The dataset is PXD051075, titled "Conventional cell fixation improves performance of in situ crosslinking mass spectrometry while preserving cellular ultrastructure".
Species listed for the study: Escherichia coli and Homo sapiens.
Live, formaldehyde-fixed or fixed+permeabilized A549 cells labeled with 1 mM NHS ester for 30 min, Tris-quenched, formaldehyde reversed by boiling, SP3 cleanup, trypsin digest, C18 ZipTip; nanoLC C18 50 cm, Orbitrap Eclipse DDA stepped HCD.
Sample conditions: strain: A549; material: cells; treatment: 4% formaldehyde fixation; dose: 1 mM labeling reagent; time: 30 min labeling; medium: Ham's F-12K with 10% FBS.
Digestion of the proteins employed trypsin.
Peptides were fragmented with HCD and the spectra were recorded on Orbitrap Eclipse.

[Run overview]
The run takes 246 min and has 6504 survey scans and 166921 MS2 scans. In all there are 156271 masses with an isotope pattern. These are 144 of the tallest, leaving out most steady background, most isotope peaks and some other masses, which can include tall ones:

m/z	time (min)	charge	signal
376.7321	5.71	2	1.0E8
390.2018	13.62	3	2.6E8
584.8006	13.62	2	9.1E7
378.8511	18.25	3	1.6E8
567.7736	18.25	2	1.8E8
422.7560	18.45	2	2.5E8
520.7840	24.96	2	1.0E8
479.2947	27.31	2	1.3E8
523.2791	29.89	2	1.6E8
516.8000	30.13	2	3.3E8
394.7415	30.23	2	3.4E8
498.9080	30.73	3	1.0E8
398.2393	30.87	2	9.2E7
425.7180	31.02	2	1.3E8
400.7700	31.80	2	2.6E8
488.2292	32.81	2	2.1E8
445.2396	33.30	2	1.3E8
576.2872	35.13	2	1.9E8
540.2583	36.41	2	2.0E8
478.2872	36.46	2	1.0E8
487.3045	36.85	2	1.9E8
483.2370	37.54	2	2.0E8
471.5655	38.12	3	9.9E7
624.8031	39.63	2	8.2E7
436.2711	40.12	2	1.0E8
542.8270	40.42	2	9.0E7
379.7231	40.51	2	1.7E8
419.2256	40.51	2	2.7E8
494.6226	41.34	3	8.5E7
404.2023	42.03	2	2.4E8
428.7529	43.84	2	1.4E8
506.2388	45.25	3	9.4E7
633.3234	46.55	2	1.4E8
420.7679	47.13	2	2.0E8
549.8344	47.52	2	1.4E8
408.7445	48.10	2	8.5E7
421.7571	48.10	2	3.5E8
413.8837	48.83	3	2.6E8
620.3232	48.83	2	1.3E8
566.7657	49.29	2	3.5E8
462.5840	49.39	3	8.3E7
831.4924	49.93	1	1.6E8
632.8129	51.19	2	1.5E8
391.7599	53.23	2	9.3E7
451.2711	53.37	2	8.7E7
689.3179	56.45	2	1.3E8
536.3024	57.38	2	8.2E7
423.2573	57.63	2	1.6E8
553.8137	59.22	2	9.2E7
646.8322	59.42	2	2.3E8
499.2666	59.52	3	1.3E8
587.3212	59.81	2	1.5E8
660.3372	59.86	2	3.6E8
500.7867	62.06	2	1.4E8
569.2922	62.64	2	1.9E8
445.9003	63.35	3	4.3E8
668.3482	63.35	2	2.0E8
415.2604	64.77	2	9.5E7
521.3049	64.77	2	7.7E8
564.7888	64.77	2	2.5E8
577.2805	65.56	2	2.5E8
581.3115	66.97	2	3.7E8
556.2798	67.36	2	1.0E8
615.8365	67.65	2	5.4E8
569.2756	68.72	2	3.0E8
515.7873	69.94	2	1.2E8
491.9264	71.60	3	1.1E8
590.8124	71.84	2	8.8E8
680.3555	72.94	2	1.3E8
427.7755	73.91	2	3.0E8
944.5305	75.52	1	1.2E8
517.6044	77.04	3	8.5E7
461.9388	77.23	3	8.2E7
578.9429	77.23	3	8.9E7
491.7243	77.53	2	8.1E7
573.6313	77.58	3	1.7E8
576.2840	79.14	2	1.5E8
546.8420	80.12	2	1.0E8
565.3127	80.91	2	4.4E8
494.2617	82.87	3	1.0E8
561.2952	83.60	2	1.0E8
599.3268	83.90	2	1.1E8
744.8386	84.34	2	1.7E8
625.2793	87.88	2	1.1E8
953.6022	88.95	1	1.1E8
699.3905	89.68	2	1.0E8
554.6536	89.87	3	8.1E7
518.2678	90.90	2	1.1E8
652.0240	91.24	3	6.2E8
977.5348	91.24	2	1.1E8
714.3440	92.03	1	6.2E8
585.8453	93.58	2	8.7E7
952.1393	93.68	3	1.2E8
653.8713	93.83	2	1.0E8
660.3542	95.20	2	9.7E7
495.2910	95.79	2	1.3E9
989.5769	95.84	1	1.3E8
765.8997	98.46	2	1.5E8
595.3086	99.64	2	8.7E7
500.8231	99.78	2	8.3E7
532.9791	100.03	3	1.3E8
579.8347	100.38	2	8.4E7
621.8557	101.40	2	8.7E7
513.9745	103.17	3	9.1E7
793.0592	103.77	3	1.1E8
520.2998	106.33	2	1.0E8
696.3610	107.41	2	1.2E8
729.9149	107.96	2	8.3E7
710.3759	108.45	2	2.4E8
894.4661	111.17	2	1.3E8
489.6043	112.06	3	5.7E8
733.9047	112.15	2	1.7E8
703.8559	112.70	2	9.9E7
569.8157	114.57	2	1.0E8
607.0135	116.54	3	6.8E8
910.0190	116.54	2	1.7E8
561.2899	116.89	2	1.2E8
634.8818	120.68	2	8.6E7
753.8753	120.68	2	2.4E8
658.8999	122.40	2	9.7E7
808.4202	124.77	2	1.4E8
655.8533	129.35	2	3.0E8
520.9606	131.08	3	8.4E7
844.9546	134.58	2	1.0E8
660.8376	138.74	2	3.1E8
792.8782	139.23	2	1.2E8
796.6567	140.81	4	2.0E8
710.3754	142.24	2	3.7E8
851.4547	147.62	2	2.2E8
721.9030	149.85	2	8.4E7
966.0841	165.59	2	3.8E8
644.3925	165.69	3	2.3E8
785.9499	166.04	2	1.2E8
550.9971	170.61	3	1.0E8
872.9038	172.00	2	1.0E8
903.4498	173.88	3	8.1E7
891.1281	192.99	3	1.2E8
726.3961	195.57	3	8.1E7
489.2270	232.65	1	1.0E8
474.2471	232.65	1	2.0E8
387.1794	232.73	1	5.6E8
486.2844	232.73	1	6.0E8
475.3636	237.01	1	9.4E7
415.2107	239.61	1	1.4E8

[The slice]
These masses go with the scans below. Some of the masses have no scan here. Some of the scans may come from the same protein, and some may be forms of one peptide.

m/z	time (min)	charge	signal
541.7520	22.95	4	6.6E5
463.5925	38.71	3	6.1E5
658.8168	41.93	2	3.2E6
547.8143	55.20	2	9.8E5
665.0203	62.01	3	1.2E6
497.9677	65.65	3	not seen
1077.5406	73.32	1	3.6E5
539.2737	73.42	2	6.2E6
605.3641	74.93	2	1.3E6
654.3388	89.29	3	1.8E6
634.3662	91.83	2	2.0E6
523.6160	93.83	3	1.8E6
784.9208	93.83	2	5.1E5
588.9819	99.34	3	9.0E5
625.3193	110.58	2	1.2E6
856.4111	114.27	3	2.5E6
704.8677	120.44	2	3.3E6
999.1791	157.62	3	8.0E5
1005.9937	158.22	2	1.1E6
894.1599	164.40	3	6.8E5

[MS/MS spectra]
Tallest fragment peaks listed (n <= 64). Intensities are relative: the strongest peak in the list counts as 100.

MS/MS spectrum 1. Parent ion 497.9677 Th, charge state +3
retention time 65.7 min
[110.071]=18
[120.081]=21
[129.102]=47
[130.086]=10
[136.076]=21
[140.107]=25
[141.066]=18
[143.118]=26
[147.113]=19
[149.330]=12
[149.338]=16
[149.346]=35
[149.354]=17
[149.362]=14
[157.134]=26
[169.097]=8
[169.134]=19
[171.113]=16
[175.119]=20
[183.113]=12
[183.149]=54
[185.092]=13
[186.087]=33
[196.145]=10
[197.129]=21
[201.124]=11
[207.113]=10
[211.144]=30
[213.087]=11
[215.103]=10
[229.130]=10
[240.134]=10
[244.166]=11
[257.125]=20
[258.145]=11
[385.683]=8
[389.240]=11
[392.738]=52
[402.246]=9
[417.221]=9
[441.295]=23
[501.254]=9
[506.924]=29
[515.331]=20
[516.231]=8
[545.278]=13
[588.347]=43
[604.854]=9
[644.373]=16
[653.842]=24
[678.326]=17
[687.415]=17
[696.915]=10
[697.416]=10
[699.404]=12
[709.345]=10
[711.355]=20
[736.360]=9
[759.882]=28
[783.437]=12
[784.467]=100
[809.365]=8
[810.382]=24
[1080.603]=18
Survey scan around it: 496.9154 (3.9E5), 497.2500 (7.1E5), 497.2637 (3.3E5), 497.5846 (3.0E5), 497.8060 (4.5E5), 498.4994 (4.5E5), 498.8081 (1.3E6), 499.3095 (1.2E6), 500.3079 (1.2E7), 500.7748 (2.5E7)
Peak annotations: 147.113 y1 +K | 244.166 y2 +P | 699.404 y6 | 1080.603 y10 | 604.854 y11^2 +K | 696.915 y13^2 +AL | 171.113 b2 +VA | 129.102 y1-H2O | 130.086 y1-NH3 | 143.118 a2 | 697.416 y13^2+i
Best candidate: VALKGPQVDVK[Propionyl]GPK
Probability: 0.35
Competing matches: anything else [0.65]

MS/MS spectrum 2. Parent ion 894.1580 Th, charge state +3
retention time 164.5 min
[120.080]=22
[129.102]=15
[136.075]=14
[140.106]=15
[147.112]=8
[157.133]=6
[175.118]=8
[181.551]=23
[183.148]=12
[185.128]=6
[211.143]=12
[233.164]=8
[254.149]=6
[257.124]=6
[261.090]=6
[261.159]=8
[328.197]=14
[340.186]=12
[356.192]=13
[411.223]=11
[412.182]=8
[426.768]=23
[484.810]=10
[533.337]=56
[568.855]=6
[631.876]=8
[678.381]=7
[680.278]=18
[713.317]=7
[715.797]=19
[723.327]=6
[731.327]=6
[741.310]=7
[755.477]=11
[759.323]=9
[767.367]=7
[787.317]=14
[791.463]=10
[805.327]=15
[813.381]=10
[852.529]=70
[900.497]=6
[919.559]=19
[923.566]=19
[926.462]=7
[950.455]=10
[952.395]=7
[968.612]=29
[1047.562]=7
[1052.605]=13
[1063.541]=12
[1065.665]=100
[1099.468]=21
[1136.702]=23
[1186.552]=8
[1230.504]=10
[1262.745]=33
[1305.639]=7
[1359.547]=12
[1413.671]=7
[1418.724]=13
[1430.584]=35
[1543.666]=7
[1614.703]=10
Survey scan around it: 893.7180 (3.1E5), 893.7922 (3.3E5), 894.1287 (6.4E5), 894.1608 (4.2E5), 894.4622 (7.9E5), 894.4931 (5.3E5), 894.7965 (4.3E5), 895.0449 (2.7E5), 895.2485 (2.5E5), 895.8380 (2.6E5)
Peak annotations: 175.118 y1 +R | 755.477 y6 | 852.529 y7 +P | 426.768 y7^2 | 923.566 y8 +A | 1052.605 y9 +E | 1262.745 y11 +PL | 631.876 y11^2 | 257.124 b4 | 356.192 b5 +V | 767.367 b9 | 1305.639 b14 | 1418.724 b15 +L | 328.197 a5 | 254.149 int GVP | 340.186 int PLE | 411.223 int PLEA | 412.182 int PGEQ
Best candidate: AGAGVPGEQPVDLNLPLEAPPISK[Propionyl]VR
Probability: 0.40
Competing matches: anything else [0.60]

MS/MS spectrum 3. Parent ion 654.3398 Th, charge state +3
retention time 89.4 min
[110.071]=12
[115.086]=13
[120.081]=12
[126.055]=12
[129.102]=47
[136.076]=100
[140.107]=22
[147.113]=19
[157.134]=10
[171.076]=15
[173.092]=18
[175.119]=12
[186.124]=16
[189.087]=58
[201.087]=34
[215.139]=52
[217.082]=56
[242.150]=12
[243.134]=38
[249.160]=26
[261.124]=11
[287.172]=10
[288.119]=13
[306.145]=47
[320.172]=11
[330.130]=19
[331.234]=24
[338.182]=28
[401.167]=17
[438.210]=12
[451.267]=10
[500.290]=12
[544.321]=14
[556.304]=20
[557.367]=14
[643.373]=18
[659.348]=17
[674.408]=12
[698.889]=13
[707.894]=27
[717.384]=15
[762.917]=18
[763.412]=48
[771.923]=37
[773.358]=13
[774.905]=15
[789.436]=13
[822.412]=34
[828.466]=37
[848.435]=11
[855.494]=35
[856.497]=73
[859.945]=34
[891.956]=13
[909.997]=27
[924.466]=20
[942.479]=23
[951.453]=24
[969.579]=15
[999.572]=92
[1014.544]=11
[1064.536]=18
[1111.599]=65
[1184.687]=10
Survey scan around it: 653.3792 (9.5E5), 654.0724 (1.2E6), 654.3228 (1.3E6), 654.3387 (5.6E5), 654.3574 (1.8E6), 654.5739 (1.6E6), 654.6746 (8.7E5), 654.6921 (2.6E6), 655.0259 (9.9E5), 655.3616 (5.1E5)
Peak annotations: 147.113 y1 +K | 717.384 y13^2 | 859.945 y16^2 +GDL | 924.466 y17^2 +E | 243.134 b2 +LE | 129.102 y1-H2O | 215.139 a2
Best candidate: LEGDLSLADKDVTAK[Propionyl]DSK
Probability: 0.20
Competing matches: LEGDLSLADK[Propionyl]DVTAKDSK [0.15]; anything else [0.65]

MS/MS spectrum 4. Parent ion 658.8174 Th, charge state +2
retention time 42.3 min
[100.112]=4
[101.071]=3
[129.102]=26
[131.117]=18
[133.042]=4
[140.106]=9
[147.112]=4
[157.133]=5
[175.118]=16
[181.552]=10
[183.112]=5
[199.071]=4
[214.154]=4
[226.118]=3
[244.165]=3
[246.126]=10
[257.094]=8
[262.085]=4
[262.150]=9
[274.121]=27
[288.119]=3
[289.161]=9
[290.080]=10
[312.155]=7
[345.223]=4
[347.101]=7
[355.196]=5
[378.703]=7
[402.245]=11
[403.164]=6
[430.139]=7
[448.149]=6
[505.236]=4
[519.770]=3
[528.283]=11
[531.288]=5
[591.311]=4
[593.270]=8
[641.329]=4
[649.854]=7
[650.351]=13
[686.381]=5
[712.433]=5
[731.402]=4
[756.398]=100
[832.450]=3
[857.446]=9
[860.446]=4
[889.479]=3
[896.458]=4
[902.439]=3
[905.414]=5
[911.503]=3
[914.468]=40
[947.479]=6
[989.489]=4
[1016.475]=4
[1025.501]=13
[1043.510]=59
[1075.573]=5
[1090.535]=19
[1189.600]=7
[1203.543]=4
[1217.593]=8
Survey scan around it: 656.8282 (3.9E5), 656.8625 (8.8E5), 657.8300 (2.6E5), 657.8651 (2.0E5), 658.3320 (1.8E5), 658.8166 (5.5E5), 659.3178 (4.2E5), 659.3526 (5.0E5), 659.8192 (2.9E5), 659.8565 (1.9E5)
Peak annotations: 175.118 y1 +R | 345.223 y3 +GL | 402.245 y4 +G | 531.288 y5 +E | 756.398 y7 +PQ | 378.703 y7^2 | 857.446 y8 +T | 914.468 y9 +G | 1043.510 y10 +E | 1203.543 y11 +C[Carbamidomethyl] | 274.121 b2 +LC[Carbamidomethyl] | 403.164 b3 +E | 896.458 y9-H2O | 1025.501 y10-H2O | 593.270 y11-H2O^2 | 246.126 a2 | 226.118 int PQ | 262.085 int C[Carbamidomethyl]E-CO | 288.119 int EGT | 290.080 int C[Carbamidomethyl]E | 347.101 int C[Carbamidomethyl]EG | 448.149 int C[Carbamidomethyl]EGT | 101.071 imm Q | 133.042 imm C(cam)
Best candidate: LC[Carbamidomethyl]EGTPQEGGLR
Probability: 0.99
Competing matches: -

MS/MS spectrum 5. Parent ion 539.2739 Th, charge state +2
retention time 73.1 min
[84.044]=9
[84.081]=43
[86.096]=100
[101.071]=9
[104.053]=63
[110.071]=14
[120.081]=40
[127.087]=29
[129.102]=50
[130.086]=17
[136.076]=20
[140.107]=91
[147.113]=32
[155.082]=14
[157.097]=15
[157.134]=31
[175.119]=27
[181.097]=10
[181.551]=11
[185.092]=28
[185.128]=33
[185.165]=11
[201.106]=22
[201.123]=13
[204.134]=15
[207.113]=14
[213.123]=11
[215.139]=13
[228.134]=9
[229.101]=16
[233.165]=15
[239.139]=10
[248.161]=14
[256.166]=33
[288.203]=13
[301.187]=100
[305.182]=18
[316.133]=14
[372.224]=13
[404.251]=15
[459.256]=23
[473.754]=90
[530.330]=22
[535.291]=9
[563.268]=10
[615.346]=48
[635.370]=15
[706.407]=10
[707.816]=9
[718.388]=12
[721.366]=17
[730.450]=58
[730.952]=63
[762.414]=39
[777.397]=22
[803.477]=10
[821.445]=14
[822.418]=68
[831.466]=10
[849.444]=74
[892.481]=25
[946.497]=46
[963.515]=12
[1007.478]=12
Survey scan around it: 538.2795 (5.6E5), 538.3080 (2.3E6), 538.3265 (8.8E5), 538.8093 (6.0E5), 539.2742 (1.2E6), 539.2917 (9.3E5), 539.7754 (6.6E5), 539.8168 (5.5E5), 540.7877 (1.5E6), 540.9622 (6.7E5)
Peak annotations: 147.113 y1 +K | 204.134 y2 +G | 301.187 y3 +P | 372.224 y4 +A | 459.256 y5 +S | 615.346 y7 +GV | 762.414 y8 +F | 849.444 y9 +S | 946.497 y10 +P | 473.754 y10^2 | 229.101 b2 +MP | 316.133 b3 +S | 129.102 y1-H2O | 130.086 y1-NH3 | 201.106 a2 | 84.081 imm K-NH3 | 104.053 imm M | 120.081 imm F
Best candidate: MPSFGVSAPGK
Probability: 0.99
Competing matches: -

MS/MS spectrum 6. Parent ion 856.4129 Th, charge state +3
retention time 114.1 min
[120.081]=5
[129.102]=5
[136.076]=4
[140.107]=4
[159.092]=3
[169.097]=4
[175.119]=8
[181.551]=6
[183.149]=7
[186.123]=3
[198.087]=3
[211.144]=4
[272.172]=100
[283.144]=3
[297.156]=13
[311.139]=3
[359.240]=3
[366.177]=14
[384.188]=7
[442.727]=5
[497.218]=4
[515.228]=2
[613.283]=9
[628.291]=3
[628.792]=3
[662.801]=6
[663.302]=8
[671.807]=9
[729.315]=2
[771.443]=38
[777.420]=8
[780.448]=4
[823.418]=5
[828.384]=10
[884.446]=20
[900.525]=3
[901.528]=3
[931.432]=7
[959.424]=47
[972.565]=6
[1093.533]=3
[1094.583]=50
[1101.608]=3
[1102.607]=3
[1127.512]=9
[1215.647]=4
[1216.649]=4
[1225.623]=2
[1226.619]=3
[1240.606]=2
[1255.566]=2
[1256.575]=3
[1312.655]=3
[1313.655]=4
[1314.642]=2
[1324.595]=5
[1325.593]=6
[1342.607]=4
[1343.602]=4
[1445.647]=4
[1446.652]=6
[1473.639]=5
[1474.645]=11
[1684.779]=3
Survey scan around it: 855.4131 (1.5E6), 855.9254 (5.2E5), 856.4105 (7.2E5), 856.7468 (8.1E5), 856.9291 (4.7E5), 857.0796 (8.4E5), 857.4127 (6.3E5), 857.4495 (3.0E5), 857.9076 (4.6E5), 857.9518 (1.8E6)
Peak annotations: 175.119 y1 +R | 272.172 y2 +P | 884.446 y8 | 442.727 y8^2 | 1094.583 y10 +PL | 1225.623 y11 +M | 1312.655 y12 +S | 729.315 b6 | 828.384 b7 +V | 959.424 b8 +M | 1127.512 b10 +PA | 1255.566 b11 +Q | 628.291 b11^2 | 1342.607 b12 +S | 671.807 b12^2 | 1473.639 b13 +M | 1324.595 b12-H2O | 662.801 b12-H2O^2 | 931.432 a8 | 1445.647 a13 | 169.097 int PA | 183.149 int PL-CO | 211.144 int PL | 297.156 int PAQ | 384.188 int PAQS | 515.228 int PAQSM | 613.283 int PTELGD | 628.792 b11^2+i | 663.302 b12-H2O^2+i | 1226.619 y11+i | 1256.575 b11+i | 1313.655 y12+i | 1325.593 b12-H2O+i | 1343.602 b12+i | 1446.652 a13+i
Best candidate: AEQDREVMPAQSMPLPTELGDPR
Probability: 0.90
Competing matches: -

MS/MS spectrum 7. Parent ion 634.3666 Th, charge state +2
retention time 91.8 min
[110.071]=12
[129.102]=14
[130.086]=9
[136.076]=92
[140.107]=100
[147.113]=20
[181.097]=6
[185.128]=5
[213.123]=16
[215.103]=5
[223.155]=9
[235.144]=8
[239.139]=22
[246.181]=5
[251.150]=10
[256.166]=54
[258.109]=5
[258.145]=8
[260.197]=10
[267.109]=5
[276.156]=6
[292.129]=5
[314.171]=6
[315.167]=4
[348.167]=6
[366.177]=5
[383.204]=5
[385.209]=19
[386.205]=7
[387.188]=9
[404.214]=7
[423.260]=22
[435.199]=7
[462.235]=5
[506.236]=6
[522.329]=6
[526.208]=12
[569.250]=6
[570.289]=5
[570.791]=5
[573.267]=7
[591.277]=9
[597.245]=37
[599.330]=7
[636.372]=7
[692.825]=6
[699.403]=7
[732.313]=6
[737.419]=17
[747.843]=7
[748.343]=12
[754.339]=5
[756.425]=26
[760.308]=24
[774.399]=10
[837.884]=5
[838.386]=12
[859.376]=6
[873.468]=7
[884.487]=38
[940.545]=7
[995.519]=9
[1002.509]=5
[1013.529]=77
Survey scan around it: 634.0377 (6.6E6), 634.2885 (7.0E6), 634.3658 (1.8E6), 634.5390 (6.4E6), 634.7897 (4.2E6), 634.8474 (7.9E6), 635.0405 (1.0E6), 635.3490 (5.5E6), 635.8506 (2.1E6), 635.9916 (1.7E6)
Peak annotations: 147.113 y1 +K | 246.181 y2 +V | 699.403 y6 | 756.425 y7 +G | 940.545 y8 +K[Propionyl] | 215.103 b2 +VD | 129.102 y1-H2O | 130.086 y1-NH3
Best candidate: VDLK[Propionyl]GPQIDVK
Probability: 0.40
Competing matches: anything else [0.60]

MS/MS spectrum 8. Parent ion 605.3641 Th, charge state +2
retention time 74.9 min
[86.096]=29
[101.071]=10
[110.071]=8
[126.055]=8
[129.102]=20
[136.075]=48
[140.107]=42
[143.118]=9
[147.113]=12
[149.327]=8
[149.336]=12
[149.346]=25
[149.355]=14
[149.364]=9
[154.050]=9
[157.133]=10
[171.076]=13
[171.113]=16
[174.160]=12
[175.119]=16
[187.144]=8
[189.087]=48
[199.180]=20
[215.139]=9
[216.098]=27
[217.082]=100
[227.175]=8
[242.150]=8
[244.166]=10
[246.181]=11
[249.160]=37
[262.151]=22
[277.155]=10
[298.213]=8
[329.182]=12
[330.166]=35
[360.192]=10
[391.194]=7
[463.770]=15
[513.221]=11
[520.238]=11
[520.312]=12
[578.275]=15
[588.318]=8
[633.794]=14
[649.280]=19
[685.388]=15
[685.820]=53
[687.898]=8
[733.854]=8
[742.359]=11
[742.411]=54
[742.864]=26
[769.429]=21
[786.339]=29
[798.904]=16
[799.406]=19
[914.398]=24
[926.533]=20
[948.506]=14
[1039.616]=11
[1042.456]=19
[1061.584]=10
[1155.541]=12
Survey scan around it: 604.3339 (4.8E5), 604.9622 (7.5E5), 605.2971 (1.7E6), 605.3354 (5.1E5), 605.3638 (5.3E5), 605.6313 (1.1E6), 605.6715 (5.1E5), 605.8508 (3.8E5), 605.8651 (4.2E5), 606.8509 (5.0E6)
Peak annotations: 147.113 y1 +K | 246.181 y2 +V | 685.388 y6 | 742.411 y7 +G | 926.533 y8 +K[Propionyl] | 463.770 y8^2 | 1039.616 y9 +L | 520.312 y9^2 | 171.113 b2 +VA | 129.102 y1-H2O | 143.118 a2 | 86.096 imm L/I | 101.071 imm Q
Best candidate: VALK[Propionyl]GPQVDVK
Probability: 0.90
Competing matches: -

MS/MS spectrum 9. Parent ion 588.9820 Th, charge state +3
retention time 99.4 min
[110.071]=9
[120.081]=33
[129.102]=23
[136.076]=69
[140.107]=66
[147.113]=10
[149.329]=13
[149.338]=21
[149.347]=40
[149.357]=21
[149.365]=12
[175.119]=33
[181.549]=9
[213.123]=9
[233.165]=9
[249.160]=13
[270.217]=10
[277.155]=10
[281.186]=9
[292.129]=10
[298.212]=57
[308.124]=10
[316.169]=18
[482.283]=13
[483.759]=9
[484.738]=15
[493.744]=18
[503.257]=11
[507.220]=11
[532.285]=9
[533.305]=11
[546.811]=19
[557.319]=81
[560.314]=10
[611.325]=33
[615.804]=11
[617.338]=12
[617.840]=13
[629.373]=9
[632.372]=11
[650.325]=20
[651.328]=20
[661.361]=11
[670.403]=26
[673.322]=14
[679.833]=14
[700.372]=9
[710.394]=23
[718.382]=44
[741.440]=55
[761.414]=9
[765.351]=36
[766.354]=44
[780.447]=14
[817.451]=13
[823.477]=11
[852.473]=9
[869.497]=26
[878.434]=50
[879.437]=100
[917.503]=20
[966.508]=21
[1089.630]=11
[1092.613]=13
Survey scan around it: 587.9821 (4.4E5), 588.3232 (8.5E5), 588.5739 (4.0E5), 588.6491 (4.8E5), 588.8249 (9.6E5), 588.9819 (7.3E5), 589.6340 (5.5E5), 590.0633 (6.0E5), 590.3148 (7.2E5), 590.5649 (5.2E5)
Peak annotations: 175.119 y1 +R | 482.283 y4 +AHV | 611.325 y5 +E | 710.394 y6 +V | 823.477 y7 +L | 1092.613 y10 +PTA | 546.811 y10^2 | 817.451 y14^2 | 316.169 b2 +MK[Propionyl] | 673.322 b5 +EEV | 110.071 imm H
Best candidate: MK[Propionyl]EEVPTALVEAHVR
Probability: 0.40
Competing matches: anything else [0.60]

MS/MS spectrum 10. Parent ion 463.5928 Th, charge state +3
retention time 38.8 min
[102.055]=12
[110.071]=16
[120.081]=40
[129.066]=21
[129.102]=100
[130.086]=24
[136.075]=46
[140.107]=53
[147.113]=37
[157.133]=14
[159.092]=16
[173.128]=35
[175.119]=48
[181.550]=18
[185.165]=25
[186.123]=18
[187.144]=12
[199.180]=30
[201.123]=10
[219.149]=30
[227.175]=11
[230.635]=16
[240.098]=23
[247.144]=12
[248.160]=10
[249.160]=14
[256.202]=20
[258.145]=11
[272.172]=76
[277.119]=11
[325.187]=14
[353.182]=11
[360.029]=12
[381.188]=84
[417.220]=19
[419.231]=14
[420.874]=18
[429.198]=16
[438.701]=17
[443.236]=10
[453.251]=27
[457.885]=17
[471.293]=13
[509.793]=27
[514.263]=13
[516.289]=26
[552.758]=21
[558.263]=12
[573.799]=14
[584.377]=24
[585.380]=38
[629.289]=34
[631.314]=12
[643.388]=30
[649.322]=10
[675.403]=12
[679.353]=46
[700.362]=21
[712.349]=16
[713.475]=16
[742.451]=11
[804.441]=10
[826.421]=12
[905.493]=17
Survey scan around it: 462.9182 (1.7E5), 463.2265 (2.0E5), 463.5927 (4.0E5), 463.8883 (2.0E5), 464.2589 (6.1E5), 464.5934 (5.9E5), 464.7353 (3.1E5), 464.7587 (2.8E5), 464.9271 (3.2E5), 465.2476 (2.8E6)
Peak annotations: 147.113 y1 +K | 248.160 y2 +T | 675.403 y6 | 804.441 y7 +E | 905.493 y8 +T | 453.251 y8^2 | 509.793 y9^2 +L | 129.102 y1-H2O | 130.086 y1-NH3 | 201.123 y4-NH3^2 | 240.098 b2-H2O | 353.182 b3-H2O | 102.055 a1
Best candidate: EQILTEKEVATK
Probability: 0.90
Competing matches: -

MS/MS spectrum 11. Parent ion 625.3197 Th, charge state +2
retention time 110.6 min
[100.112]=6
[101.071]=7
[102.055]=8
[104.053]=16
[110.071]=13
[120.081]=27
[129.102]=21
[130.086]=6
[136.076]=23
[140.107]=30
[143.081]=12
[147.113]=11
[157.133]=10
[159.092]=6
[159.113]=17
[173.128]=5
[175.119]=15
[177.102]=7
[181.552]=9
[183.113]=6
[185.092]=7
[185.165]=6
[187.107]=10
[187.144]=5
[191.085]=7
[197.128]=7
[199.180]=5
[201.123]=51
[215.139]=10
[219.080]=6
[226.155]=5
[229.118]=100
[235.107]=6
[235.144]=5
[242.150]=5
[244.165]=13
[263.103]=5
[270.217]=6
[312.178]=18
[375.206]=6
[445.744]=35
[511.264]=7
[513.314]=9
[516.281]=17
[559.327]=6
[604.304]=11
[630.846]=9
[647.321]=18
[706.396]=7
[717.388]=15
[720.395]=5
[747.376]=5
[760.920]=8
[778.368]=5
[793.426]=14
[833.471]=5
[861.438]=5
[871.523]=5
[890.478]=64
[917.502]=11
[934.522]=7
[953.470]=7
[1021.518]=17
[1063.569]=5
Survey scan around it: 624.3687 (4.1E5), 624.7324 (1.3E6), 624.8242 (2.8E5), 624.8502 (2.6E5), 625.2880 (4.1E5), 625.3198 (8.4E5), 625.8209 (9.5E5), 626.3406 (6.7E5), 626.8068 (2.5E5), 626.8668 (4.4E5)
Peak annotations: 147.113 y1 +K | 244.165 y2 +P | 375.206 y3 +M | 559.327 y4 +K[Propionyl] | 706.396 y5 +F | 793.426 y6 +S | 890.478 y7 +P | 445.744 y7^2 | 1021.518 y8 +M | 511.264 y8^2 | 229.118 b2 +VE | 129.102 y1-H2O | 130.086 y1-NH3 | 226.155 y2-H2O | 201.123 a2 | 185.092 int PS | 235.107 int SF | 516.281 int PSFK[Propionyl] | 647.321 int PSFK[Propionyl]M | 102.055 imm E | 104.053 imm M | 120.081 imm F
Best candidate: VEMPSFK[Propionyl]MPK
Probability: 0.90
Competing matches: -

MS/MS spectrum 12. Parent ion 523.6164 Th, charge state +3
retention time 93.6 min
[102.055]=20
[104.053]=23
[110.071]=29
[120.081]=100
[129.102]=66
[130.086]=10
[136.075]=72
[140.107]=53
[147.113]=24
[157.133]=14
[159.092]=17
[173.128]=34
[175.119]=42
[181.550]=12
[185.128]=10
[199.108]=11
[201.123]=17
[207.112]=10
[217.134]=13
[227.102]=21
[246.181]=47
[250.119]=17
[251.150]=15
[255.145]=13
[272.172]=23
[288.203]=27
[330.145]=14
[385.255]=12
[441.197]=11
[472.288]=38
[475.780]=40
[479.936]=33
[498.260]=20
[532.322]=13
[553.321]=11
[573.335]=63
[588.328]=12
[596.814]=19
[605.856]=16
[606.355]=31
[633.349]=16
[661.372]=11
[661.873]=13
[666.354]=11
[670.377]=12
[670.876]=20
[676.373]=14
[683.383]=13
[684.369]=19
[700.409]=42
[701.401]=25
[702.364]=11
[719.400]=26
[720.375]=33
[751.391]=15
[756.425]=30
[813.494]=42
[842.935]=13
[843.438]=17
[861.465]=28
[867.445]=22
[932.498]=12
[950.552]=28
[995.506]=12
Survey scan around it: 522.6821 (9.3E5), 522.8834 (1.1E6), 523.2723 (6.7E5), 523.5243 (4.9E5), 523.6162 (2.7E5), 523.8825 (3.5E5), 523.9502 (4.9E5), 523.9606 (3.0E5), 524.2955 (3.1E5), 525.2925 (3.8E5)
Peak annotations: 147.113 y1 +K | 246.181 y2 +V | 756.425 y7 | 606.355 y11^2 | 670.876 y12^2 +E | 719.400 y13^2 +P | 479.936 y13^3 | 129.102 y1-H2O | 130.086 y1-NH3 | 661.873 y12-H2O^2 | 330.145 a3 | 102.055 imm E | 104.053 imm M
Best candidate: MPEVDLKGPQIDVK
Probability: 0.90
Competing matches: -
Further peaks fit a co-eluting peptide: KPMLYSFQTSLPR, charge 3, m/z 523.28; its peaks: 175.119 y1 | 272.172 y2 | 385.255 y3 | 472.288 y4 | 573.335 y5 | 720.375 b6 | 867.445 b7 | 995.506 b8

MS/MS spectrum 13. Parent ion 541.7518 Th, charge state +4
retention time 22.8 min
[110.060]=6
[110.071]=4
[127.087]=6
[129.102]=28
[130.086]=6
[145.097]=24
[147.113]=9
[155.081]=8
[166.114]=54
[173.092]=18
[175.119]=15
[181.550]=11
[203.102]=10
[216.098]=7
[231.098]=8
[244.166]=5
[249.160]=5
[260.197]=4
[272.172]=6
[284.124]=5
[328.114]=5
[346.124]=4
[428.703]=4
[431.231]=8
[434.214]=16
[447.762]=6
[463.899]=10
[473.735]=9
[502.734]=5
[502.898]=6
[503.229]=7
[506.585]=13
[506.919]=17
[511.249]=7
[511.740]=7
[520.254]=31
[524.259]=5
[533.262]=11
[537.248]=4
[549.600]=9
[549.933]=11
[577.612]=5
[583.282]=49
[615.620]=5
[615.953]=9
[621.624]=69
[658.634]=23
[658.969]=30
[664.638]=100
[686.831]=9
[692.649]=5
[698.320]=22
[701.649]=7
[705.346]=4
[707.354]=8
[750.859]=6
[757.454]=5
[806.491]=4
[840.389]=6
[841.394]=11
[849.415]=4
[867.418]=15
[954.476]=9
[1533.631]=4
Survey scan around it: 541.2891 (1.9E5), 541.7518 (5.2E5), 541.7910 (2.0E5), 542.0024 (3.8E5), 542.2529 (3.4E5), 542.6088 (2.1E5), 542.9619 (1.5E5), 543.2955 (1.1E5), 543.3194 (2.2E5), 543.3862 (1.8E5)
Peak annotations: 175.119 y1 +R | 166.114 y2^2 +R | 431.231 y8^2 | 524.259 y10^2 +GE | 463.899 y13^3 +GRE | 506.585 y14^3 +Q | 549.600 y15^3 +E | 583.282 y16^3 +T | 621.624 y17^3 +D | 664.638 y18^3 +E | 698.320 y19^3 +T | 173.092 b2 +AT | 686.831 y13-NH3^2 | 750.859 y14-NH3^2 | 155.081 b2-H2O | 284.124 b3-H2O | 145.097 a2 | 537.248 prec-H2O^4 | 203.102 int TE-CO | 231.098 int TE | 328.114 int TED-H2O | 346.124 int TED | 506.919 y14^3+i | 549.933 y15^3+i
Best candidate: ATEDTEQGREGEATATADRR
Probability: 0.99
Competing matches: -

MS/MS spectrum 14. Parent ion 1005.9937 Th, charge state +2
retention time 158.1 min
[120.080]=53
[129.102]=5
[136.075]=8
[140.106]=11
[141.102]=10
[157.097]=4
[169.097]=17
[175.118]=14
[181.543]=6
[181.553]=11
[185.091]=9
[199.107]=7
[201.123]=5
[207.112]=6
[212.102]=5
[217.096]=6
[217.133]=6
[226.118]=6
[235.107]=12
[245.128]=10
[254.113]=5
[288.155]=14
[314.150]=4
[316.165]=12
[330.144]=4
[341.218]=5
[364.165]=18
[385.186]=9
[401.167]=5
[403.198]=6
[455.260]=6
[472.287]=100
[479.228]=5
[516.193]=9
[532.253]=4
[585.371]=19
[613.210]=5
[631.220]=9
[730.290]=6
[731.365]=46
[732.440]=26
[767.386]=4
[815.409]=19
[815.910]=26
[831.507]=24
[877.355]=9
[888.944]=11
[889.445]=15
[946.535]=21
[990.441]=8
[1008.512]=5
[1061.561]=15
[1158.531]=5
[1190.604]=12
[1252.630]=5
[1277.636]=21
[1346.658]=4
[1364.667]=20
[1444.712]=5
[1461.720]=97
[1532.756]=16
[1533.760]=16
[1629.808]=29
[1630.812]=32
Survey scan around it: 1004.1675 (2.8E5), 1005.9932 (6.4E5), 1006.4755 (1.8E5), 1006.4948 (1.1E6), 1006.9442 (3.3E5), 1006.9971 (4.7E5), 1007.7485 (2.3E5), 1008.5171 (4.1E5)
Peak annotations: 175.118 y1 +R | 472.287 y4 +PTV | 585.371 y5 +I | 732.440 y6 +F | 831.507 y7 +V | 946.535 y8 +D | 1061.561 y9 +D | 1190.604 y10 +E | 1277.636 y11 +S | 1364.667 y12 +S | 1461.720 y13 +P | 731.365 y13^2 | 1532.756 y14 +A | 1629.808 y15 +P | 815.409 y15^2 | 888.944 y16^2 +F | 235.107 b2 +FS | 479.228 b4 +FP | 455.260 y4-NH3 | 1346.658 y12-H2O | 217.096 b2-H2O | 364.165 b3-H2O | 532.253 b5-H2O | 207.112 a2 | 141.102 int PA-CO | 157.097 int PS-CO | 169.097 int PA | 185.091 int PS | 199.107 int PT | 201.123 int TV | 217.133 int FP-CO | 245.128 int FP | 316.165 int FPA | 401.167 int PSSE | 403.198 int SFPA | 516.193 int PSSED | 631.220 int PSSEDD | 120.080 imm F | 815.910 y15^2+i | 889.445 y16^2+i | 1533.760 y14+i | 1630.812 y15+i
Best candidate: FSFPAPSSEDDVFIPTVR
Probability: 0.99
Competing matches: -

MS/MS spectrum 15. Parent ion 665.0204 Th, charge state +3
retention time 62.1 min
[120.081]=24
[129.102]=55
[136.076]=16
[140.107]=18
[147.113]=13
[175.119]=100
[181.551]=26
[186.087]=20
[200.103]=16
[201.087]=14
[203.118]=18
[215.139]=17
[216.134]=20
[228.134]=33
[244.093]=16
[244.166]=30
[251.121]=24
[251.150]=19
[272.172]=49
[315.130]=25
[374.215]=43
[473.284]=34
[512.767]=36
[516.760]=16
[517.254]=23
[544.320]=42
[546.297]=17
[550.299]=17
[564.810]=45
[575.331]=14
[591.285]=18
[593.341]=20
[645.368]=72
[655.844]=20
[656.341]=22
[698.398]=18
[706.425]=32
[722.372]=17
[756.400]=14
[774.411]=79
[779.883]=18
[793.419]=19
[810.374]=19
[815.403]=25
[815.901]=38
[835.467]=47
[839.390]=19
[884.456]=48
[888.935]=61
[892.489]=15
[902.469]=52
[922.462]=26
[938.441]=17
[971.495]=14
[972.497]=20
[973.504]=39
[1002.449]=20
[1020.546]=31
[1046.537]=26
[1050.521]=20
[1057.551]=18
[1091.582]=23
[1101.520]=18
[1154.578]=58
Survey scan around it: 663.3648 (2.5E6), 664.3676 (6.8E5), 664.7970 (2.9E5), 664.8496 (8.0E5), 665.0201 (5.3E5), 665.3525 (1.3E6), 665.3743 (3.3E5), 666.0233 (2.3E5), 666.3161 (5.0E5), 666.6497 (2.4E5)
Peak annotations: 175.119 y1 +R | 374.215 y3 +AQ | 473.284 y4 +V | 544.320 y5 +A | 645.368 y6 +T | 774.411 y7 +E | 902.469 y8 +Q | 973.504 y9 +A | 251.150 b2 +LH | 593.341 b5 +GK[Propionyl]T | 706.425 b6 +L | 835.467 b7 +E | 892.489 b8 +G | 1020.546 b9 +Q | 1091.582 b10 +A | 546.297 b10^2 | 756.400 y7-H2O | 884.456 y8-H2O | 575.331 b5-H2O | 186.087 int GQ | 200.103 int QA | 215.139 int TL | 315.130 int EGQ
Best candidate: LHGK[Propionyl]TLEGQAQETAVAQR
Probability: 0.90
Competing matches: -

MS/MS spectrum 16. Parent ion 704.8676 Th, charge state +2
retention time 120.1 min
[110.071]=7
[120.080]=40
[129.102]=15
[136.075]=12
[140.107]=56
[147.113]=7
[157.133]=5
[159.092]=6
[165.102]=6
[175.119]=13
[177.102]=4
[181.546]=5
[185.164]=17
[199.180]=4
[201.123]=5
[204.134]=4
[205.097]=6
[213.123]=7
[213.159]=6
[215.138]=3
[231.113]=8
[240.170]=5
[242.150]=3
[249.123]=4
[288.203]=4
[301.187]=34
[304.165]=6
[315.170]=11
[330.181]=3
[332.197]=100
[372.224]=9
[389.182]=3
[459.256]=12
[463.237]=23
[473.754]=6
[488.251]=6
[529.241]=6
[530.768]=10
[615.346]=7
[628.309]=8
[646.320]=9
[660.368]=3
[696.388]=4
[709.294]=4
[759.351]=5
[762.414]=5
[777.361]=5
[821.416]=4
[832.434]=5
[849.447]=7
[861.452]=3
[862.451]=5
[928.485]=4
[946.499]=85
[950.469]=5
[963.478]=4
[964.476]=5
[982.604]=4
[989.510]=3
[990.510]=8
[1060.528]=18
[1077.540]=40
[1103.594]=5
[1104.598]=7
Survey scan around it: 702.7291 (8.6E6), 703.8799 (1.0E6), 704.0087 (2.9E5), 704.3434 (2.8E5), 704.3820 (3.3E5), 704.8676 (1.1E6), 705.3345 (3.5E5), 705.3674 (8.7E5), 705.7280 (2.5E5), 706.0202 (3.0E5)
Against scan 5, this peptide measures about 331.19 Da heavier. Shared peaks include scan 5's y3, y4, y5, y7, y8, y9, y10 and y10^2.
Peak annotations: 147.113 y1 +K | 204.134 y2 +G | 301.187 y3 +P | 372.224 y4 +A | 459.256 y5 +S | 615.346 y7 +GV | 762.414 y8 +F | 849.447 y9 +S | 946.499 y10 +P | 473.754 y10^2 | 1077.540 y11 +M | 332.197 b2 +FK[Propionyl] | 463.237 b3 +M | 129.102 y1-H2O | 928.485 y10-H2O | 315.170 b2-NH3 | 777.361 b6-NH3 | 389.182 b6-NH3^2 | 177.102 int FG-CO | 205.097 int FG | 304.165 int FGV | 488.251 int PSFGV | 120.080 imm F
Best candidate: FK[Propionyl]MPSFGVSAPGK
Probability: 0.90
Competing matches: -

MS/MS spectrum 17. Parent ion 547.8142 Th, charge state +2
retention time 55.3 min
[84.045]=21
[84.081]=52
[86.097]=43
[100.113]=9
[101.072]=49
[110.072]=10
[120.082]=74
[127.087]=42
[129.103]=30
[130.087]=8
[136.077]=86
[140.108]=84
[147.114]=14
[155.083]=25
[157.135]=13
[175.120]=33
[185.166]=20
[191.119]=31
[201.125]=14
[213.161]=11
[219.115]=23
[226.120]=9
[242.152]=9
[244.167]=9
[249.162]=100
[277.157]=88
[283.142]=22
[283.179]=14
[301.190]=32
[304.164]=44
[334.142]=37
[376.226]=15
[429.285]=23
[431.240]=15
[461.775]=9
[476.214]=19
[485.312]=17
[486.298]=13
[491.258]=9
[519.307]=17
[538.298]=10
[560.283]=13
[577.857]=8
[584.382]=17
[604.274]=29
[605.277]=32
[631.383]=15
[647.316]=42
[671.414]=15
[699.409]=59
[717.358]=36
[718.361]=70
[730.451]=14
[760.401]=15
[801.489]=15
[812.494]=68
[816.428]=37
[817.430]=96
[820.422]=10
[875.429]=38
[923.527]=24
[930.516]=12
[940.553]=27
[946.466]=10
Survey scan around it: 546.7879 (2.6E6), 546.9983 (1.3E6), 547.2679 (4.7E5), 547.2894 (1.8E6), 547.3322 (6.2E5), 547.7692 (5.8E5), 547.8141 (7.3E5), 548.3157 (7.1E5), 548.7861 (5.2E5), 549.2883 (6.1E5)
Peak annotations: 147.114 y1 +K | 244.167 y2 +P | 301.190 y3 +G | 485.312 y4 +K[Propionyl] | 584.382 y5 +V | 699.409 y6 +D | 812.494 y7 +I | 940.553 y8 +Q | 519.307 y9^2 +P | 155.083 b2 +GP | 283.142 b3 +Q | 129.103 y1-H2O | 130.087 y1-NH3 | 283.179 y3-H2O | 923.527 y8-NH3 | 461.775 y8-H2O^2 | 930.516 b9-H2O | 127.087 a2 | 84.045 imm Q-NH3 | 84.081 imm K-NH3 | 86.097 imm L/I | 101.072 imm Q
Best candidate: GPQIDVK[Propionyl]GPK
Probability: 0.45
Competing matches: GPQLDVK[Propionyl]GPK [0.45]

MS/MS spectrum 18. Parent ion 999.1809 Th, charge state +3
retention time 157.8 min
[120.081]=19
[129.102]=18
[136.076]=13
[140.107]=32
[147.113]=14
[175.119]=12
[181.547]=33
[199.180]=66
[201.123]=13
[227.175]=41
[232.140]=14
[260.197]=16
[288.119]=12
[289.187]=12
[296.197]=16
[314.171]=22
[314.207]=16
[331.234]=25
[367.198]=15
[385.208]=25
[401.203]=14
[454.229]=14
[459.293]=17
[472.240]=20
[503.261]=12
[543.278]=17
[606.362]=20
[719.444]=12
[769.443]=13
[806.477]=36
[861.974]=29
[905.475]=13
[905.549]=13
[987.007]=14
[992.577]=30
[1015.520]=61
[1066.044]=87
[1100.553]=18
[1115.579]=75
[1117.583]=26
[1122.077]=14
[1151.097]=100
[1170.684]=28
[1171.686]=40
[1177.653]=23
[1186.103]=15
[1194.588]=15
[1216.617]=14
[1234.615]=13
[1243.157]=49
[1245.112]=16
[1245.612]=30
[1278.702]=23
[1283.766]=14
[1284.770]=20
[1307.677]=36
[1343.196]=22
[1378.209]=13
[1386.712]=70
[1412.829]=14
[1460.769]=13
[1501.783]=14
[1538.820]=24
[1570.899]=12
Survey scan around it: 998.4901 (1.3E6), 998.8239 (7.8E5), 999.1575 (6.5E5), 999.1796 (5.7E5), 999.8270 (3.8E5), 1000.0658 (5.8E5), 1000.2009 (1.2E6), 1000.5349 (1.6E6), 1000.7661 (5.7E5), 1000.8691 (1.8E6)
Peak annotations: nothing assigned
Best candidate: no peptide assigned

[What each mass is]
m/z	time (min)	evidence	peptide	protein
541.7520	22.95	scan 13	ATEDTEQGREGEATATADRR	AHNAK2
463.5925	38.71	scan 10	EQILTEKEVATK	AHNAK2
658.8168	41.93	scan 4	LC[Carbamidomethyl]EGTPQEGGLR	AHNAK2
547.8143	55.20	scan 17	GPQIDVK[Propionyl]GPK (I or L uncertain)	AHNAK2
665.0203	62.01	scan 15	LHGK[Propionyl]TLEGQAQETAVAQR	AHNAK2
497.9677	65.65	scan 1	VALKGPQVDVK[Propionyl]GPK (only a guess)	AHNAK2, if the peptide is right
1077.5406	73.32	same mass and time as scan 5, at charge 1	MPSFGVSAPGK	AHNAK2
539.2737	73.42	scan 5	MPSFGVSAPGK	AHNAK2
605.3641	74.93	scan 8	VALK[Propionyl]GPQVDVK	AHNAK2
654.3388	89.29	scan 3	LEGDLSLADKDVTAK[Propionyl]DSK (only a guess)	AHNAK2, if the peptide is right
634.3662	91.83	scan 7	VDLK[Propionyl]GPQIDVK (only a guess)	AHNAK2, if the peptide is right
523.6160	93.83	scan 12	MPEVDLKGPQIDVK	AHNAK2
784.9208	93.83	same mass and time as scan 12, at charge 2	MPEVDLKGPQIDVK	AHNAK2
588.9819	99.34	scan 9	MK[Propionyl]EEVPTALVEAHVR (only a guess)	SMARCC2, if the peptide is right
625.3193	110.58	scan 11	VEMPSFK[Propionyl]MPK	AHNAK2
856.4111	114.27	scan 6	AEQDREVMPAQSMPLPTELGDPR	AHNAK2
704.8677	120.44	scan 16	FK[Propionyl]MPSFGVSAPGK	AHNAK2
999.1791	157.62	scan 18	no label	-
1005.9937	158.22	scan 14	FSFPAPSSEDDVFIPTVR	AHNAK2
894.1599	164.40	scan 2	AGAGVPGEQPVDLNLPLEAPPISK[Propionyl]VR (only a guess)	AHNAK2, if the peptide is right

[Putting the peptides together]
- Scans 4, 5, 6, 8, 10, 11, 12, 13, 14, 15, 16 and 17: 12 peptides of Protein AHNAK2 (AHNAK2, Q8IVF2). These scans cover residues 381-415, 419-436, 605-624, 660-671, 838-850, 919-928, 933-942, 1094-1104, 2741-2754 and 5394-5411 of its 5795 residues. Scans 1, 2, 3 and 7 may belong here too.